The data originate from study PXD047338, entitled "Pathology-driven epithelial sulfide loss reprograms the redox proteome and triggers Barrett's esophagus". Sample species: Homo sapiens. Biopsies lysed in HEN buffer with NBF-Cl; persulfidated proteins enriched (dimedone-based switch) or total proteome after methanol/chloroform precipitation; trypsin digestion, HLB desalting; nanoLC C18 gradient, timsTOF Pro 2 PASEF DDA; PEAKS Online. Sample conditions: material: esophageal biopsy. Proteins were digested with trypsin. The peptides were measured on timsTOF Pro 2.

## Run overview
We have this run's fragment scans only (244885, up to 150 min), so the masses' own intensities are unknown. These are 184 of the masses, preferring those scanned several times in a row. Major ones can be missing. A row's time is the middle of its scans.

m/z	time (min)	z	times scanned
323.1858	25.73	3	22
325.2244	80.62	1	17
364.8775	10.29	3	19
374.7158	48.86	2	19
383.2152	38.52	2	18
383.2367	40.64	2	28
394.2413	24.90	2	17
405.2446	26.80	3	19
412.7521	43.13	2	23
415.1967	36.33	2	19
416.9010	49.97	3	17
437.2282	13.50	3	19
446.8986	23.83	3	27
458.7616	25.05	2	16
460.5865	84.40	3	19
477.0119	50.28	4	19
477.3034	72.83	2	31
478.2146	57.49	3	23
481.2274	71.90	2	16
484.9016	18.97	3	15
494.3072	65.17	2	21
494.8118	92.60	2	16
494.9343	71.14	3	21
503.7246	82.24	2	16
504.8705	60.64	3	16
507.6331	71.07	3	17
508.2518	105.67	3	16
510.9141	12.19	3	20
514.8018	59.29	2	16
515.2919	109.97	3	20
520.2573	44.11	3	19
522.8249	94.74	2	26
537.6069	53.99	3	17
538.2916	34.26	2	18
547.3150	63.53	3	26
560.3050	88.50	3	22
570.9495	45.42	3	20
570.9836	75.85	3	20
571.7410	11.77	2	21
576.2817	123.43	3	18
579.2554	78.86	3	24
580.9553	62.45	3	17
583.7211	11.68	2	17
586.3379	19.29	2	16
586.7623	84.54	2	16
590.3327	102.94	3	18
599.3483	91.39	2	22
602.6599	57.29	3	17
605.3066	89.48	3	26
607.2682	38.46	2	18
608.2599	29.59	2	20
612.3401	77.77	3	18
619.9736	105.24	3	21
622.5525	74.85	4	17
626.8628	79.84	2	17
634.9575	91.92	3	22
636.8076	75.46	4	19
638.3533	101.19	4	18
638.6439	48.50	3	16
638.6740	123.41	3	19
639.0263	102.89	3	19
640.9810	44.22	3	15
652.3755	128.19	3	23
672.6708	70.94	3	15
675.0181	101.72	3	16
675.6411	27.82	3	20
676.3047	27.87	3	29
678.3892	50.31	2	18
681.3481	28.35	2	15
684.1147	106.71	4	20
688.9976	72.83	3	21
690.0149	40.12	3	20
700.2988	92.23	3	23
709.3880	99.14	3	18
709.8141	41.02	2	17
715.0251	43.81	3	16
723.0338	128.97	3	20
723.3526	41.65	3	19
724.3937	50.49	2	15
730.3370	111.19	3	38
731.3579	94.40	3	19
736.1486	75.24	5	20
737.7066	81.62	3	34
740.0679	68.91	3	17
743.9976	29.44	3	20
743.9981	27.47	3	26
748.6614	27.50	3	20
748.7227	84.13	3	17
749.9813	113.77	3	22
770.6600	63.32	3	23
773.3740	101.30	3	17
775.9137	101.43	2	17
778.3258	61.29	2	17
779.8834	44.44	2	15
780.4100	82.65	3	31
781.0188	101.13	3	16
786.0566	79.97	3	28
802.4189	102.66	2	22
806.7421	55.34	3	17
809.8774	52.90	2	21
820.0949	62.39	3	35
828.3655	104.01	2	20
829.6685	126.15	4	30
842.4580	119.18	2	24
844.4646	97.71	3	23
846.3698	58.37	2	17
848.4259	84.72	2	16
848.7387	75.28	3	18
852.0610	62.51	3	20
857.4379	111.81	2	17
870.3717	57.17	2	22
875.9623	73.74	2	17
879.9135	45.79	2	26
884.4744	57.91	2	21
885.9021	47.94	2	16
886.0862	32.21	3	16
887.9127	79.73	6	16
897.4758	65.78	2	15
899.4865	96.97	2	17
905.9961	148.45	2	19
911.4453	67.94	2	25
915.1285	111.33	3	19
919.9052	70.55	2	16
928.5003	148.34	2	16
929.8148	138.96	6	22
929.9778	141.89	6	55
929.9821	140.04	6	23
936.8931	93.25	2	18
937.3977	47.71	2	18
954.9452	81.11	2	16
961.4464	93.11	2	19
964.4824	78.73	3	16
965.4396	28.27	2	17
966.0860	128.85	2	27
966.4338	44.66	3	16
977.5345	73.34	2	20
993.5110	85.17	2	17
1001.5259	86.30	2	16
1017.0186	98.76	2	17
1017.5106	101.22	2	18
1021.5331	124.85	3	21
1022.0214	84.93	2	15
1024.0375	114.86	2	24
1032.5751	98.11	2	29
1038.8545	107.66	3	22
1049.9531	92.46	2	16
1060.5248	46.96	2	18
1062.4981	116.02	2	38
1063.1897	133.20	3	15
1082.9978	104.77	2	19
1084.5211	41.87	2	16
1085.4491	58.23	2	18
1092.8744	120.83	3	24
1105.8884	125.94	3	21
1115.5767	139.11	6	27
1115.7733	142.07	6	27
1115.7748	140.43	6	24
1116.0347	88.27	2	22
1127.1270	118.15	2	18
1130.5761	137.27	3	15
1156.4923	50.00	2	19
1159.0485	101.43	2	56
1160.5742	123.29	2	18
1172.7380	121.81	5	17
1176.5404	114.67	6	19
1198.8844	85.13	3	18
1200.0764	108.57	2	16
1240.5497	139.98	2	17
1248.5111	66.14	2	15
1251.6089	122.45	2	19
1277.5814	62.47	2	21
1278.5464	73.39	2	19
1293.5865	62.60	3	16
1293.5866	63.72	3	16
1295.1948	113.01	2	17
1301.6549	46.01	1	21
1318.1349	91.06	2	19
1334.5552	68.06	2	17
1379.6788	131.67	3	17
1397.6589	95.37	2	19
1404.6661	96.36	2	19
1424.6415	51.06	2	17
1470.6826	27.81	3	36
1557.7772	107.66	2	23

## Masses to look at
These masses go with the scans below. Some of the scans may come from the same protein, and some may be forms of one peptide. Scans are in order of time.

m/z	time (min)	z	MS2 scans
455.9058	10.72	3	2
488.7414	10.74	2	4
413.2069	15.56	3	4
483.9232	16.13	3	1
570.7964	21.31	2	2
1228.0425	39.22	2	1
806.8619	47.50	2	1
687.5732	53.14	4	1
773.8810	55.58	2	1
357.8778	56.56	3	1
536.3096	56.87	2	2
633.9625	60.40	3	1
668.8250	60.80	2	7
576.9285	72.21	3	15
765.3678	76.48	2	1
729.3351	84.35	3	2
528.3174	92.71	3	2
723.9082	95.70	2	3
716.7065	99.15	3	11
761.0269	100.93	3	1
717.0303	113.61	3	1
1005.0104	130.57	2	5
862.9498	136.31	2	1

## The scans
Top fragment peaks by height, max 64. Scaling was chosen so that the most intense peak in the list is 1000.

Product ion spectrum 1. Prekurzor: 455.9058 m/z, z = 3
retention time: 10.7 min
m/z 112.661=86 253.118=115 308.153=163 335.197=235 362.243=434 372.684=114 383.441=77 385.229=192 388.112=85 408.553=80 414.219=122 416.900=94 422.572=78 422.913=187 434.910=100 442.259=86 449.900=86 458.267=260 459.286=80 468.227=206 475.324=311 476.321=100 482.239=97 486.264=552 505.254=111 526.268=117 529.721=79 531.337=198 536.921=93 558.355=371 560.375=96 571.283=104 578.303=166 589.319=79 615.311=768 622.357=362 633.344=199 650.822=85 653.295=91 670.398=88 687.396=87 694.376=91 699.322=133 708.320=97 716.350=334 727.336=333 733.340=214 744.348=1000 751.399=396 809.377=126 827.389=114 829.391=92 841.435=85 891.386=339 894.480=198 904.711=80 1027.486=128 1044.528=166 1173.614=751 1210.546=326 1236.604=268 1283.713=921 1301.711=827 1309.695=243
Peak labels: 362.24: y3, 475.32: y4, 622.36: y5, 751.40: y6, 486.26: b4, 615.31: b5, 308.15: b5^2+, 744.35: b6, 372.68: b6^2+, 891.39: b7, 482.24: y8-18^2+, 727.34: b6-17, 827.39: b7-64, 449.90: parent-18^3+
Proposed peptide: LRDTEEM[Oxidation]LSKK
Confidence: high, 99%

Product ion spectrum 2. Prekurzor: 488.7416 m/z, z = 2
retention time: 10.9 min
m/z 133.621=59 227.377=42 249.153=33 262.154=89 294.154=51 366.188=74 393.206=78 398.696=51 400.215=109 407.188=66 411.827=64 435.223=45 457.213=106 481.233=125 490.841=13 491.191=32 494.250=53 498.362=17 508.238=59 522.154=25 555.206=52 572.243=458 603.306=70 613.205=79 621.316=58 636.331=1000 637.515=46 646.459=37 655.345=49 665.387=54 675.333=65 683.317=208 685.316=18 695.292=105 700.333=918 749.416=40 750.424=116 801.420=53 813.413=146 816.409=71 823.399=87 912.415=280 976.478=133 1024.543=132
Peak labels: 294.15: y2, 457.21: y3, 572.24: y4, 700.33: y5, 813.41: y6, 508.24: y4-64, 555.21: y4-17, 683.32: y5-17, 398.70: y6-17^2+, 976.48: parent
Proposed peptide: YIKDYM[Oxidation]K
Confidence: high, 99%

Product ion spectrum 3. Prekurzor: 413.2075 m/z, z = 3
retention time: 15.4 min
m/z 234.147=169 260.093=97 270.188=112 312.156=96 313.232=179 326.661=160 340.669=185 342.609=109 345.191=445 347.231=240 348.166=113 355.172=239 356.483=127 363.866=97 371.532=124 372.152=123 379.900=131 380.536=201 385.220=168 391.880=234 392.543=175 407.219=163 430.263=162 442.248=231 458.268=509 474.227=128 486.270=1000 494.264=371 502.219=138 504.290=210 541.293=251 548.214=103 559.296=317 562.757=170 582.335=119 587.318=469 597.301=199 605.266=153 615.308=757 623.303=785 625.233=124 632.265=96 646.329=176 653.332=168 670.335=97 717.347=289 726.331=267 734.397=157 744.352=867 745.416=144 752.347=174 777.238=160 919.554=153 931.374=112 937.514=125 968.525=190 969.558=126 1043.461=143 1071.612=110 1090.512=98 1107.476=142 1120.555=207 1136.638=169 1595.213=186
Against scan 1, the neutral mass is about 128.09 Da lighter. The peaks in common include scan 1's b4, b5 and b6. Shifted by that mass: that scan's y3 to 234.15 (y2 here), y4 to 347.23 (y3 here), y5 to 494.26 (y4 here), y6 to 623.30 (y5 here).
Peak labels: 234.15: y2, 347.23: y3, 494.26: y4, 623.30: y5, 312.16: y5^2+, 752.35: y6, 562.76: y9^2+, 270.19: b2, 385.22: b3, 486.27: b4, 615.31: b5, 744.35: b6, 430.26: y4-64, 597.30: b5-18, 726.33: b6-18, 458.27: a4, 587.32: a5
Proposed peptide: LRDTEEM[Oxidation]LSK
Confidence: high, 99%

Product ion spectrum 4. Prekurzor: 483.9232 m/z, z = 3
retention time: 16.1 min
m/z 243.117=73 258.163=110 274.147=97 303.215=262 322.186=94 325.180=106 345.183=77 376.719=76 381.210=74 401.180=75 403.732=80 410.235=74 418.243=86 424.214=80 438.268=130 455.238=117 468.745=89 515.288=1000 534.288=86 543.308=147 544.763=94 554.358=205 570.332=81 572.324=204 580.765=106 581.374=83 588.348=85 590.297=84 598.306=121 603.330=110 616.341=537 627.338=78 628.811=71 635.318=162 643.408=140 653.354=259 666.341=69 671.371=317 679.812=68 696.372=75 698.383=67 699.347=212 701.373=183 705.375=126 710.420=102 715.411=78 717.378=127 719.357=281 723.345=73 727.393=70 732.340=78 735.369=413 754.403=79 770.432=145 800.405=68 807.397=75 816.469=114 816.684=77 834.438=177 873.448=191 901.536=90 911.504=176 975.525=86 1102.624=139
Peak labels: 303.22: y2, 418.24: y3, 515.29: y4, 616.34: y5, 715.41: y6, 816.47: y7, 1102.62: y10, 735.37: b7, 834.44: b8, 698.38: y6-17, 543.31: y10-17^2+, 671.37: b7-64
Proposed peptide: M[Oxidation]SLKGTTVTPDKR
Confidence: high, 99%

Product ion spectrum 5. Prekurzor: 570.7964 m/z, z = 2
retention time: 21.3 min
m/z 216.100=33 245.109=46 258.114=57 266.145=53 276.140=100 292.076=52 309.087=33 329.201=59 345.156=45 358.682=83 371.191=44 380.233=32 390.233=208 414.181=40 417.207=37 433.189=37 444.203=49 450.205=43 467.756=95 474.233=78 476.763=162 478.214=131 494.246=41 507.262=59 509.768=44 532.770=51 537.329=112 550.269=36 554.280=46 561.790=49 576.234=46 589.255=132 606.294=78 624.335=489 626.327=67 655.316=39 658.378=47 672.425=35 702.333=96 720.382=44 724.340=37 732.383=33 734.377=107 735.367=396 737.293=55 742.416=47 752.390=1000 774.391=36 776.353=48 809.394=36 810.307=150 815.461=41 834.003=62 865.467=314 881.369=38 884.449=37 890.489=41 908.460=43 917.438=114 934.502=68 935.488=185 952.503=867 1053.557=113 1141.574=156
Peak labels: 390.23: y3, 624.34: y5, 752.39: y6, 865.47: y7, 952.50: y8, 476.76: y8^2+, 1053.56: y9, 245.11: y2-17, 734.38: y6-18, 735.37: y6-17, 934.50: y8-18, 935.49: y8-17, 467.76: y8-18^2+, 371.19: b4-18, 561.79: parent-18^2+
Proposed peptide: STSIQSFKDK
Confidence: high, 99%

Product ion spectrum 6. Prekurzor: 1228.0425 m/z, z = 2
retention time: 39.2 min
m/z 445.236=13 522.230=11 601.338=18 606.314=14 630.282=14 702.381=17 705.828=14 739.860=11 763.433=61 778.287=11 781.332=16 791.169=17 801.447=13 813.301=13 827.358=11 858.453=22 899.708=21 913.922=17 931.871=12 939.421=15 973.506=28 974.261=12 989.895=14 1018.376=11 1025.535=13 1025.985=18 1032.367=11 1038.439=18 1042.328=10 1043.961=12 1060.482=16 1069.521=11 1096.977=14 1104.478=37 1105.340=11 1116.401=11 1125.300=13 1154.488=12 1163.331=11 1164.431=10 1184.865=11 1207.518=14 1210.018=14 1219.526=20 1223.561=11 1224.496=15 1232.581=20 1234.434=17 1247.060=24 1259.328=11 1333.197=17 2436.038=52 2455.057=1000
Peak labels: 445.24: y5, 601.34: y7, 702.38: y8, 801.45: y9, 858.45: y10, 973.51: y11, 1060.48: y21^2+, 781.33: b7, 1038.44: b9, 1224.50: b11, 1219.53: parent-17^2+
Proposed peptide: TYASTEQEQDAEEN[Deamidated]GVTGVSGPGK
Confidence: medium, 80%
Other contenders: TYASTEQEQDAEENGVTGVSGPGK at M+1, very low, 5%; something else, very low, 15%

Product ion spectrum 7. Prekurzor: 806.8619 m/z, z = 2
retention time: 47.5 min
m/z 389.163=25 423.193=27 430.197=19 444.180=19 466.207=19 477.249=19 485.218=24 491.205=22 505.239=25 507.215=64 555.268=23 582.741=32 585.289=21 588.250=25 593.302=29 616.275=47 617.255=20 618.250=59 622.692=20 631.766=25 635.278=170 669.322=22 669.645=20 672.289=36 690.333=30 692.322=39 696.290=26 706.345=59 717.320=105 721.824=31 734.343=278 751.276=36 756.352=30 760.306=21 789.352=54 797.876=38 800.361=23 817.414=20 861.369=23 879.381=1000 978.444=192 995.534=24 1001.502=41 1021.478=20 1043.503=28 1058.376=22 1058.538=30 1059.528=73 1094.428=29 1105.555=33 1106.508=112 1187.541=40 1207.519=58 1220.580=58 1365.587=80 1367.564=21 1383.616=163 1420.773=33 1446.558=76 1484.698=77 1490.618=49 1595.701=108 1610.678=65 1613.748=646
Peak labels: 879.38: y7, 978.44: y8, 1106.51: y9, 1383.62: y11, 507.22: b4, 635.28: b5, 734.34: b6, 861.37: y7-18, 1365.59: y11-18, 618.25: b5-17, 717.32: b6-17, 706.35: a6, 505.24: YNQV internal
Proposed peptide: TQYNQVPSEDFER
Confidence: fairly high, 90%

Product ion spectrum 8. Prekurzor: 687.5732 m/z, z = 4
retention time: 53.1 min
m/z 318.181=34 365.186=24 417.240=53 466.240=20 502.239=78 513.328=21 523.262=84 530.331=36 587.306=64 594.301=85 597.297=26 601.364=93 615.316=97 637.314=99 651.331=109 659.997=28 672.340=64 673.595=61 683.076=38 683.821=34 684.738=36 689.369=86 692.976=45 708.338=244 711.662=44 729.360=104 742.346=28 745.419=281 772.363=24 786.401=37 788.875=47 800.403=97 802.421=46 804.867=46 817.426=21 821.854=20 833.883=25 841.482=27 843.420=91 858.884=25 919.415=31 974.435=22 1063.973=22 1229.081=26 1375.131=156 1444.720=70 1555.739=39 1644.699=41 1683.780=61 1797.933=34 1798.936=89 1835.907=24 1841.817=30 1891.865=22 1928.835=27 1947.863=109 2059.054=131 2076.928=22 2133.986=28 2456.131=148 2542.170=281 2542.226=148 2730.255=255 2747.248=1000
Peak labels: no ion series assigned
Proposed peptide: unidentified

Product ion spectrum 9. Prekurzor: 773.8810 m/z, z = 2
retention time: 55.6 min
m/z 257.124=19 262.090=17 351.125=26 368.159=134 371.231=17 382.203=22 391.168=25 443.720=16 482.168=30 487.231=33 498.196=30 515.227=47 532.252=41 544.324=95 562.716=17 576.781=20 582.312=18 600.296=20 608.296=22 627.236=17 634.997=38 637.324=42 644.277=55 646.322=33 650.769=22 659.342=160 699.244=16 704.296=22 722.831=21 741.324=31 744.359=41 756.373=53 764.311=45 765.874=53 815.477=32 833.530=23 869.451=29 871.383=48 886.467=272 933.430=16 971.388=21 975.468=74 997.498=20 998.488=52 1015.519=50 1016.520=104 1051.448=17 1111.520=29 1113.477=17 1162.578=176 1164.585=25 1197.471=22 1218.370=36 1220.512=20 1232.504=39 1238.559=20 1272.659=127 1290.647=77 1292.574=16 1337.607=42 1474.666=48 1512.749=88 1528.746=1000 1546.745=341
Peak labels: 544.32: y4, 659.34: y5, 886.47: y7, 1015.52: y8, 1162.58: y9, 1290.65: y10, 257.12: b2, 532.25: b4, 869.45: y7-17, 997.50: y8-18, 998.49: y8-17, 637.32: y10-17^2+, 368.16: b3-17, 515.23: b4-17, 644.28: b5-17, 871.38: b7-17, 1113.48: b9-18
Proposed peptide: QQQFENLDQQLR
Confidence: high, 99%

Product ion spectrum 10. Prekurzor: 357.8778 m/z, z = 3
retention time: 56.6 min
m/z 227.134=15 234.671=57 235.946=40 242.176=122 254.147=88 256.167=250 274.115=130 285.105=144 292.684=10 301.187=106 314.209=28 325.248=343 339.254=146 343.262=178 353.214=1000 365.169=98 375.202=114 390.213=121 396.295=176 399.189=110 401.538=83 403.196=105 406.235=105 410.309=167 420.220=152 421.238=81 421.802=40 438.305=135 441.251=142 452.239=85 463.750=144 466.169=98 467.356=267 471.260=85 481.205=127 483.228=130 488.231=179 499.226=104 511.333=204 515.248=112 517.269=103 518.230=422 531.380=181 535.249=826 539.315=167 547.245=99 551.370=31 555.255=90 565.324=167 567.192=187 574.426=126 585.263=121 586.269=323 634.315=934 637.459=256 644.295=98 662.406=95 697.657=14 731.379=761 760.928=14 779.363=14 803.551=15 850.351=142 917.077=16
Peak labels: 420.22: y3, 535.25: y4, 634.32: y5, 438.31: b4, 403.20: y3-17, 471.26: y8-17^2+, 410.31: a4, 585.26: PVDWS internal
Proposed peptide: IKVPVDWSK
Confidence: high, 99%

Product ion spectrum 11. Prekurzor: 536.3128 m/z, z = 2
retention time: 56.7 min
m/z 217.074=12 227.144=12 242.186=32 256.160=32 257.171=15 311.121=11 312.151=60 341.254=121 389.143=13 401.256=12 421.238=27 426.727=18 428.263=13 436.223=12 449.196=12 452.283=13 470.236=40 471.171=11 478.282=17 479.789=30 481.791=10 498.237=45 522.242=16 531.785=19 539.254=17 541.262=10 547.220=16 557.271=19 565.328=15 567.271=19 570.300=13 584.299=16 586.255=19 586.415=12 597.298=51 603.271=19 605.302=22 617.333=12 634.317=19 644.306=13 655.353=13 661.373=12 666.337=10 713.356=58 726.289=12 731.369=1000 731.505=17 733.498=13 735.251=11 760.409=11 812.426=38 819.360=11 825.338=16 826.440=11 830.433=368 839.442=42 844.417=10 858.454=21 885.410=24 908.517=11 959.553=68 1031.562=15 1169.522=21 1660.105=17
Peak labels: 634.32: y5, 731.37: y6, 830.43: y7, 242.19: b2, 341.25: b3, 713.36: y6-18, 812.43: y7-18, 389.14: DWS internal
Proposed peptide: IKVPVDWSK
Confidence: fairly high, 90%

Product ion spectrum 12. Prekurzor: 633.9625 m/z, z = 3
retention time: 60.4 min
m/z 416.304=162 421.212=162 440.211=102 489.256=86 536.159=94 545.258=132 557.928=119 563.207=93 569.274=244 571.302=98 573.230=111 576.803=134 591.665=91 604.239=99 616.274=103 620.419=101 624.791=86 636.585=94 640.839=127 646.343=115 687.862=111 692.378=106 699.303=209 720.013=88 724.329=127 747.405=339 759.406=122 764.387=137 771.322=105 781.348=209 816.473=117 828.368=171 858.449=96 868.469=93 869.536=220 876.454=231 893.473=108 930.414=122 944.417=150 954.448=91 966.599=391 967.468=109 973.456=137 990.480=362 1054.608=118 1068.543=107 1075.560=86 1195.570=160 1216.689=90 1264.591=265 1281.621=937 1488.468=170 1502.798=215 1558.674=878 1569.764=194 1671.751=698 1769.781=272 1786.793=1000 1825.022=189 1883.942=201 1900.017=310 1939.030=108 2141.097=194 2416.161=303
Peak labels: 416.30: y3, 646.34: y5, 747.41: y6, 876.45: y7, 990.48: y8, 569.27: y9^2+, 1281.62: y11, 1558.67: y13, 1671.75: y14, 557.93: y14^3+, 1786.79: y15, 973.46: y8-17, 1264.59: y11-17, 771.32: y13-17^2+, 1769.78: y15-17
Proposed peptide: IDINM[Dioxidation]SGFNETDDLKR
Confidence: fairly high, 85%
Other contenders: something else, very low, 15%

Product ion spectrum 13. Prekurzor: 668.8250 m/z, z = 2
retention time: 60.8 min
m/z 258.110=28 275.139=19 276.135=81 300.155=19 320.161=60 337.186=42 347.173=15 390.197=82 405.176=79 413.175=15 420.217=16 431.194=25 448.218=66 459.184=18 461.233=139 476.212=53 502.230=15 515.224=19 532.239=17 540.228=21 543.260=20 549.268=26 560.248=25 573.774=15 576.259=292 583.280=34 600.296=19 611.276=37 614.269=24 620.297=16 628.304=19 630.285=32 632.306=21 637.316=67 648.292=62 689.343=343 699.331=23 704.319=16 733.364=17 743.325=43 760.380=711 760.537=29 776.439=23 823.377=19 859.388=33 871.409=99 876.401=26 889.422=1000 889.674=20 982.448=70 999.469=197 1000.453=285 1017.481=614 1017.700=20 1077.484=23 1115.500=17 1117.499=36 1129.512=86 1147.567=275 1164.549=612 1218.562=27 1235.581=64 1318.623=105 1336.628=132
Peak labels: 390.20: y4, 461.23: y5, 576.26: y6, 689.34: y7, 760.38: y8, 889.42: y9, 1017.48: y10, 1164.55: y11, 1235.58: y12, 320.16: b3, 448.22: b4, 648.29: b6, 876.40: b8, 871.41: y9-18, 999.47: y10-18, 1000.45: y10-17, 573.77: y11-18^2+, 1218.56: y12-17, 431.19: b4-17, 630.29: b6-18, 620.30: a6, 1336.63: parent, 276.14: FQ internal, 300.16: ALD internal, 405.18: FQE internal, 476.21: AFQE internal
Proposed peptide: TAFQEALDAAGDK
Confidence: high, 98%

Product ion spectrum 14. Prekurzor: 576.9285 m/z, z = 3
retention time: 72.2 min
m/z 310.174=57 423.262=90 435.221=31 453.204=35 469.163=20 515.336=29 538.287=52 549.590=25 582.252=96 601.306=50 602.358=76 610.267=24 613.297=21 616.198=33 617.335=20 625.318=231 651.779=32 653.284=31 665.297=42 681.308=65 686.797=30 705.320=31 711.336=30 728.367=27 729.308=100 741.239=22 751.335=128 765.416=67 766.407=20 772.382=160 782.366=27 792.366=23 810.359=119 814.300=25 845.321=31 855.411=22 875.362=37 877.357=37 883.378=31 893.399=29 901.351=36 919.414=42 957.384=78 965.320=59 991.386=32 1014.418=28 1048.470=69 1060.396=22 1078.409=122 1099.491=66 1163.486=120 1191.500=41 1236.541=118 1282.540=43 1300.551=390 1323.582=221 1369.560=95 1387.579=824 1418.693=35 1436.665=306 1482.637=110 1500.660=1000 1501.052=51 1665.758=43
Peak labels: 310.17: y2, 423.26: y3, 538.29: y4, 625.32: y5, 772.38: y6, 919.41: y7, 1048.47: y8, 1163.49: y9, 582.25: y9^2+, 1300.55: y10, 1387.58: y11, 1500.66: y12, 681.31: b6, 810.36: b7, 957.38: b8, 1191.50: b10, 1099.49: y9-64, 1236.54: y10-64, 1282.54: y10-18, 1323.58: y11-64, 1369.56: y11-18, 1436.67: y12-64, 1482.64: y12-18, 792.37: b7-18, 893.40: b8-64, 782.37: a7, 453.20: ISHD internal, 469.16: SHDE internal
Proposed peptide: DLISHDEM[Oxidation]FSDIYK
Confidence: high, 99%

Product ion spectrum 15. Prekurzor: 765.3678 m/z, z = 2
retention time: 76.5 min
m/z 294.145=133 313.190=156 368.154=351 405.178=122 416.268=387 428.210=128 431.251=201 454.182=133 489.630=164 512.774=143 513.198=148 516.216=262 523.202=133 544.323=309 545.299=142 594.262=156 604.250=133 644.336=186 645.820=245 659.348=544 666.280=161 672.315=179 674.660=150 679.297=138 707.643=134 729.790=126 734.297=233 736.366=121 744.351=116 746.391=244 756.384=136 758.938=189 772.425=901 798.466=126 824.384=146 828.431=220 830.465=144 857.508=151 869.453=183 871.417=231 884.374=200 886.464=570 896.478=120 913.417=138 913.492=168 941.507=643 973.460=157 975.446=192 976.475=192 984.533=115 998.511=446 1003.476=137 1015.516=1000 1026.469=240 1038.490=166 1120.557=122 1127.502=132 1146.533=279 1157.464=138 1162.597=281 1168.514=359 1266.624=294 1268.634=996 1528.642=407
Relative to scan 9, the neutral mass is about 17.03 Da lighter. Recurring here: that scan's y4, y5, y7, y8 and y9.
Peak labels: 416.27: y3, 544.32: y4, 659.35: y5, 772.43: y6, 886.46: y7, 1015.52: y8, 1162.60: y9, 645.82: y10^2+, 368.15: b3, 869.45: y7-17, 405.18: QFE internal
Proposed peptide: [Gln->pyro-Glu]-QQQFENLDQQLR
Confidence: high, 99%

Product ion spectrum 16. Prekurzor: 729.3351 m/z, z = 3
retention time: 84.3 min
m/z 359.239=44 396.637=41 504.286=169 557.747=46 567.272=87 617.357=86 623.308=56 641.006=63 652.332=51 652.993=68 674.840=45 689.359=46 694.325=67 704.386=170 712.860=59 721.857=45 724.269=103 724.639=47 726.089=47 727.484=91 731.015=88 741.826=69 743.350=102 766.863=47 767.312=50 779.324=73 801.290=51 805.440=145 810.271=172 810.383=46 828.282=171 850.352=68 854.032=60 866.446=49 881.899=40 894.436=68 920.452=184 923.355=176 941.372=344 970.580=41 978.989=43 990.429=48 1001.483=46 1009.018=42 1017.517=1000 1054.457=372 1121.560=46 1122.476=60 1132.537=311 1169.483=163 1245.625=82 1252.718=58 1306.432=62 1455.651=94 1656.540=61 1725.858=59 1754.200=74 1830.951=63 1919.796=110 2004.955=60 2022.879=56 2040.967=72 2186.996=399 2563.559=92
Peak labels: 504.29: y4, 617.36: y5, 704.39: y6, 805.44: y7, 920.45: y8, 1017.52: y9, 1132.54: y10, 1245.63: y11, 623.31: y11^2+, 828.28: b8, 941.37: b9, 1054.46: b10, 1169.48: b11, 894.44: y17-98^2+, 810.27: b8-18, 923.36: b9-18
Proposed peptide: RGSGDT[Phospho]SSLIDPDTSLSELR
Confidence: low, 45%
Other contenders: RGS[Phospho]GDTSSLIDPDTSLSELR, very low, 30%; RGSGDTS[Phospho]SLIDPDTSLSELR, very low, 15%

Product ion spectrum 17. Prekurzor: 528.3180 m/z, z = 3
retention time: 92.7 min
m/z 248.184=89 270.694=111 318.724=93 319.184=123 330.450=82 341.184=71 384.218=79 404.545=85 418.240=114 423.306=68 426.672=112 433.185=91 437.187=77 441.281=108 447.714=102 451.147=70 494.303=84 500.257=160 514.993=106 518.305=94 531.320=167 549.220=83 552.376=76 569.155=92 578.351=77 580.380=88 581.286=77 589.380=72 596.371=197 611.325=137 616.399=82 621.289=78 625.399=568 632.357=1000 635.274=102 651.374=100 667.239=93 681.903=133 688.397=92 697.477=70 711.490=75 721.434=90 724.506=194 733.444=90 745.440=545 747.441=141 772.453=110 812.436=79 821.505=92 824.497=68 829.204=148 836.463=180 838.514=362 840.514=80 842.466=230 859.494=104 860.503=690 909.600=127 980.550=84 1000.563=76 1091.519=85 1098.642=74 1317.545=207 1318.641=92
Peak labels: 531.32: y5, 632.36: y6, 745.44: y7, 859.49: y8, 625.40: b7, 838.51: b9, 842.47: y8-17, 518.31: b11-17^2+
Proposed peptide: GKLGLVGVNLTLDGVK
Confidence: fairly high, 90%

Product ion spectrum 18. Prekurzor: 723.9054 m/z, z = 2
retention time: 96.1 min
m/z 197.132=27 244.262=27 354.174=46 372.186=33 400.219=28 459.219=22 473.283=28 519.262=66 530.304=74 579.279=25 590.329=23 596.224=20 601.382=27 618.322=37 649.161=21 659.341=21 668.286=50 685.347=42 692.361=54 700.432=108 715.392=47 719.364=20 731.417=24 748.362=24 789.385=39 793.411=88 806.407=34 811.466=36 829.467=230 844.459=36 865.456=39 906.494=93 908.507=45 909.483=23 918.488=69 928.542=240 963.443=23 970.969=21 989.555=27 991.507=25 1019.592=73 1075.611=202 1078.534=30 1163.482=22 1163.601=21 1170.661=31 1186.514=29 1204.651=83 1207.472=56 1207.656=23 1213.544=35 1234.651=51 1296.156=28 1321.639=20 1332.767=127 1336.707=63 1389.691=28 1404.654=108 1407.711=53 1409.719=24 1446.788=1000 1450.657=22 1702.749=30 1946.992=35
Peak labels: 700.43: y6, 829.47: y7, 928.54: y8, 1075.61: y9, 1204.65: y10, 372.19: b4, 618.32: b6, 400.22: y3-17, 811.47: y7-18, 354.17: b4-18, 590.33: a6, 1446.79: parent
Proposed peptide: GGKEFVEAVLELR
Confidence: high, 99%

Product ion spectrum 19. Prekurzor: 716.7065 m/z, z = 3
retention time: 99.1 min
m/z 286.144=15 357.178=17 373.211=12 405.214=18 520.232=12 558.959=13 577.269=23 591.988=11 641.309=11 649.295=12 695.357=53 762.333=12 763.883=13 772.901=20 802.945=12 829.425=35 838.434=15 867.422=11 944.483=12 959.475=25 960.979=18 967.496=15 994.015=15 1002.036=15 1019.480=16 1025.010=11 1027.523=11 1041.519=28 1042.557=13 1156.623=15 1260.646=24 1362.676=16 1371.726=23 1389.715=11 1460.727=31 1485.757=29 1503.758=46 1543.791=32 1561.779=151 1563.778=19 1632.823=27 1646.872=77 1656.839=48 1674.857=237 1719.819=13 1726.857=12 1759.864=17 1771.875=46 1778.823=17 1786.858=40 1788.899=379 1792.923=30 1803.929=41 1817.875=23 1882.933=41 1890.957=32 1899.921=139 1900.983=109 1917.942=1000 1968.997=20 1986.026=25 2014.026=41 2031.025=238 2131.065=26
Peak labels: 1025.01: y19^2+, 286.14: b3, 520.23: b5, 577.27: b6, 762.33: b8, 1019.48: b10, 1260.65: b12, 1389.72: b13, 695.36: b13^2+, 1460.73: b14, 1561.78: b15, 1674.86: b16, 1788.90: b17, 1917.94: b18, 959.48: b18^2+, 2031.03: b19, 1543.79: b15-18, 1656.84: b16-18, 829.43: b16-17^2+, 1771.88: b17-17, 1899.92: b18-18, 2014.03: b19-17, 1646.87: a16
Proposed peptide: VGEFSGANKEKLEATINELV
Confidence: high, 99%

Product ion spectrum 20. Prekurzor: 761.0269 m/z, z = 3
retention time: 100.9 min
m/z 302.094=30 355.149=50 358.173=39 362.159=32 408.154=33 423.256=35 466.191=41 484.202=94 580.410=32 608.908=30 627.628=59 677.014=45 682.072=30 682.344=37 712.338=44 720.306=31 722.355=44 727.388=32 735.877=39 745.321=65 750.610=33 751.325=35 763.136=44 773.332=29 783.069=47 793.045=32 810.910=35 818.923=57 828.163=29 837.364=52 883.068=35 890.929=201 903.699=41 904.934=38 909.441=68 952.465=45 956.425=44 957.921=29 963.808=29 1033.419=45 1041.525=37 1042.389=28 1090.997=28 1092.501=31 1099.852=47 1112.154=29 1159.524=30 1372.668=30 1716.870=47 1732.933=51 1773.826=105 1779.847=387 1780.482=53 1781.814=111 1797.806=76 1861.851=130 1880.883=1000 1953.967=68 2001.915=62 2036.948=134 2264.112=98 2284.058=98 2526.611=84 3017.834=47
Peak labels: 837.36: y7, 1372.67: y11, 1779.85: y14, 1880.88: y15, 2036.95: y17, 302.09: b3, 484.20: b5-18, 408.15: PYM[Oxidation] internal
Proposed peptide: EDGVTPYM[Oxidation]IFFKDGLEM[Oxidation]EK
Confidence: fairly high, 90%

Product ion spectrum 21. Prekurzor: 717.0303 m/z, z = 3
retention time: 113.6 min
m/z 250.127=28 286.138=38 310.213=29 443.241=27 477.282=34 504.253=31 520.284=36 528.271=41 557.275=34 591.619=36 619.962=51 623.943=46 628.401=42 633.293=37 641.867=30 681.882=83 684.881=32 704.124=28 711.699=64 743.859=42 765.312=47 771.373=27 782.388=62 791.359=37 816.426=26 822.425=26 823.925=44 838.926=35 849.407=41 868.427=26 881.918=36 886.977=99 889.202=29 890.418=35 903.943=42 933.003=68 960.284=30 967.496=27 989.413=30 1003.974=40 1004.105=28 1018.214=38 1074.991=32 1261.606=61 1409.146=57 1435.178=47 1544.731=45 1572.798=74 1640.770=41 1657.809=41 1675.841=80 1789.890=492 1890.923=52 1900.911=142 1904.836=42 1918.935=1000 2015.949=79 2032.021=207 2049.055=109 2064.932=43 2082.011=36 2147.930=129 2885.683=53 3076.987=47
Peak labels: no ion series assigned
Proposed peptide: unidentified

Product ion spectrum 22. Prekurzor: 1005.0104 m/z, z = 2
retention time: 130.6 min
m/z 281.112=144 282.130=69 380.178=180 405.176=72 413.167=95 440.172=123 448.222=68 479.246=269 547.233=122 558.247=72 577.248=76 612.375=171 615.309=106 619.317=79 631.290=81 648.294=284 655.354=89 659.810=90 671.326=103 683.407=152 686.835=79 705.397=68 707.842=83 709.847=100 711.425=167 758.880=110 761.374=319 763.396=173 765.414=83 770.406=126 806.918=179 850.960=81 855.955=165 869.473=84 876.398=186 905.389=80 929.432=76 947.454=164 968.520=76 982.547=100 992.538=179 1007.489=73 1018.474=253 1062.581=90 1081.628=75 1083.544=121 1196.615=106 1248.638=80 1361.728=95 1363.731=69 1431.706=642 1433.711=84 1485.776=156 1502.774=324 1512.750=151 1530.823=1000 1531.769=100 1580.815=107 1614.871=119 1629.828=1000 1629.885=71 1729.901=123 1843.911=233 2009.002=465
Compared with scan 13, the neutral mass is about 672.37 Da heavier. Recurring here: scan 13's b4, b6 and b8. Shifted by that mass: scan 13's y4 to 1062.58 (y10 here), y6 to 1248.64 (y12 here), y7 to 1361.73 (y13 here).
Peak labels: 281.11: y2, 380.18: y3, 479.25: y4, 1062.58: y10, 1248.64: y12, 1361.73: y13, 448.22: b4, 577.25: b5, 648.29: b6, 761.37: b7, 876.40: b8, 947.45: b9, 1018.47: b10, 659.81: b13^2+, 1431.71: b14, 1629.83: b16, 1843.91: b18, 929.43: b9-18, 707.84: b14-17^2+, 1512.75: b15-18, 806.92: b16-17^2+, 855.96: b17-18^2+, 2009.00: parent, 405.18: FQE internal
Proposed peptide: TAFQEALDAAGDKLVVVDF
Confidence: high, 99%

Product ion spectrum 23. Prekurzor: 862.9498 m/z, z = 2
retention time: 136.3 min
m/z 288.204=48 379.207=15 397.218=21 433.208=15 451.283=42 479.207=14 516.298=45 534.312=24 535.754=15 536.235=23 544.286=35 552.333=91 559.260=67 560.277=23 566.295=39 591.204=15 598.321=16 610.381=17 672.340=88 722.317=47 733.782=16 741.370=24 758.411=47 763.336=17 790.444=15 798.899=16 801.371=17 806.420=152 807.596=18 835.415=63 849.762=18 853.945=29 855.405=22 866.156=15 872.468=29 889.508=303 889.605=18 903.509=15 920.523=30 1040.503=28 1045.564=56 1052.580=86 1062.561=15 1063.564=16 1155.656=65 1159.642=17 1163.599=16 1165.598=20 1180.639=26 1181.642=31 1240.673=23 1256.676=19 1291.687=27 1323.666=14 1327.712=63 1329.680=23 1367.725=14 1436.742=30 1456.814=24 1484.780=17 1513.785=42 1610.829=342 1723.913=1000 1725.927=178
Peak labels: 288.20: y2, 566.30: y4, 889.51: y7, 1052.58: y8, 1180.64: y9, 1327.71: y10, 1513.79: y11, 1610.83: y12, 397.22: b3, 544.29: b4, 672.34: b5, 835.42: b6, 1045.56: b8, 1436.74: b11, 1163.60: y9-17, 379.21: b3-18, 516.30: a4, 853.95: parent-17^2+, 1723.91: parent, 1181.64: y9 iso1
Proposed peptide: IPWFQYPIIYDIR at M+1
Confidence: fairly high, 90%

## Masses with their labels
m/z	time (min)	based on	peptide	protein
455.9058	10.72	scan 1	LRDTEEM[Oxidation]LSKK	CHMP4B
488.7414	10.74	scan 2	YIKDYM[Oxidation]K	TPT1 (or a close relative)
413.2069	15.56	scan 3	LRDTEEM[Oxidation]LSK	CHMP4B
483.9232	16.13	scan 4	M[Oxidation]SLKGTTVTPDKR	ADRM1
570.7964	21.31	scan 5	STSIQSFKDK	PLS3
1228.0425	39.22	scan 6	TYASTEQEQDAEEN[Deamidated]GVTGVSGPGK (uncertain)	ABCC1
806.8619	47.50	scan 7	TQYNQVPSEDFER	CXADR
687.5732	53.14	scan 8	unknown	-
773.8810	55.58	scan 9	QQQFENLDQQLR	SNX2
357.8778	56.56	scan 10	IKVPVDWSK	PLS3
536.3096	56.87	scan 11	IKVPVDWSK	PLS3
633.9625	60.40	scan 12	IDINM[Dioxidation]SGFNETDDLKR	PLS3
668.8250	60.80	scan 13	TAFQEALDAAGDK	TXN
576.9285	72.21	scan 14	DLISHDEM[Oxidation]FSDIYK	TPT1
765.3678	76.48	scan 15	[Gln->pyro-Glu]-QQQFENLDQQLR	SNX2
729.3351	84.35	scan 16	RGSGDT[Phospho]SSLIDPDTSLSELR (site uncertain)	LRRFIP2
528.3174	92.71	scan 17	GKLGLVGVNLTLDGVK	ACLY
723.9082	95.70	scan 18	GGKEFVEAVLELR	MACROH2A1
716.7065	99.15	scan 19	VGEFSGANKEKLEATINELV	TXN
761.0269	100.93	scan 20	EDGVTPYM[Oxidation]IFFKDGLEM[Oxidation]EK	TPT1
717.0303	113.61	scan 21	unknown	-
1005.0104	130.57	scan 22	TAFQEALDAAGDKLVVVDF	TXN
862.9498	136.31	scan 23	IPWFQYPIIYDIR at M+1	PHB2

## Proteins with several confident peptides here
- Scans 1 and 3: 2 peptides of Charged multivesicular body protein 4b (CHMP4B, Q9H444). These scans cover residues 29-39 of its 224 residues.
- Scans 2, 14 and 20: 3 peptides of Translationally-controlled tumor protein (TPT1, P13693). These scans cover residues 6-19, 91-97 and 153-171 of its 172 residues. 1 of the peptides could also come from a close relative.
- Scans 5, 10, 11 and 12: 3 peptides of Plastin-3 (PLS3, P13797). These scans cover residues 321-336, 436-444 and 538-547 of its 630 residues.
- Scans 13, 19 and 22: 3 peptides of Thioredoxin (TXN, P10599). These scans cover residues 9-27 and 86-105 of its 105 residues.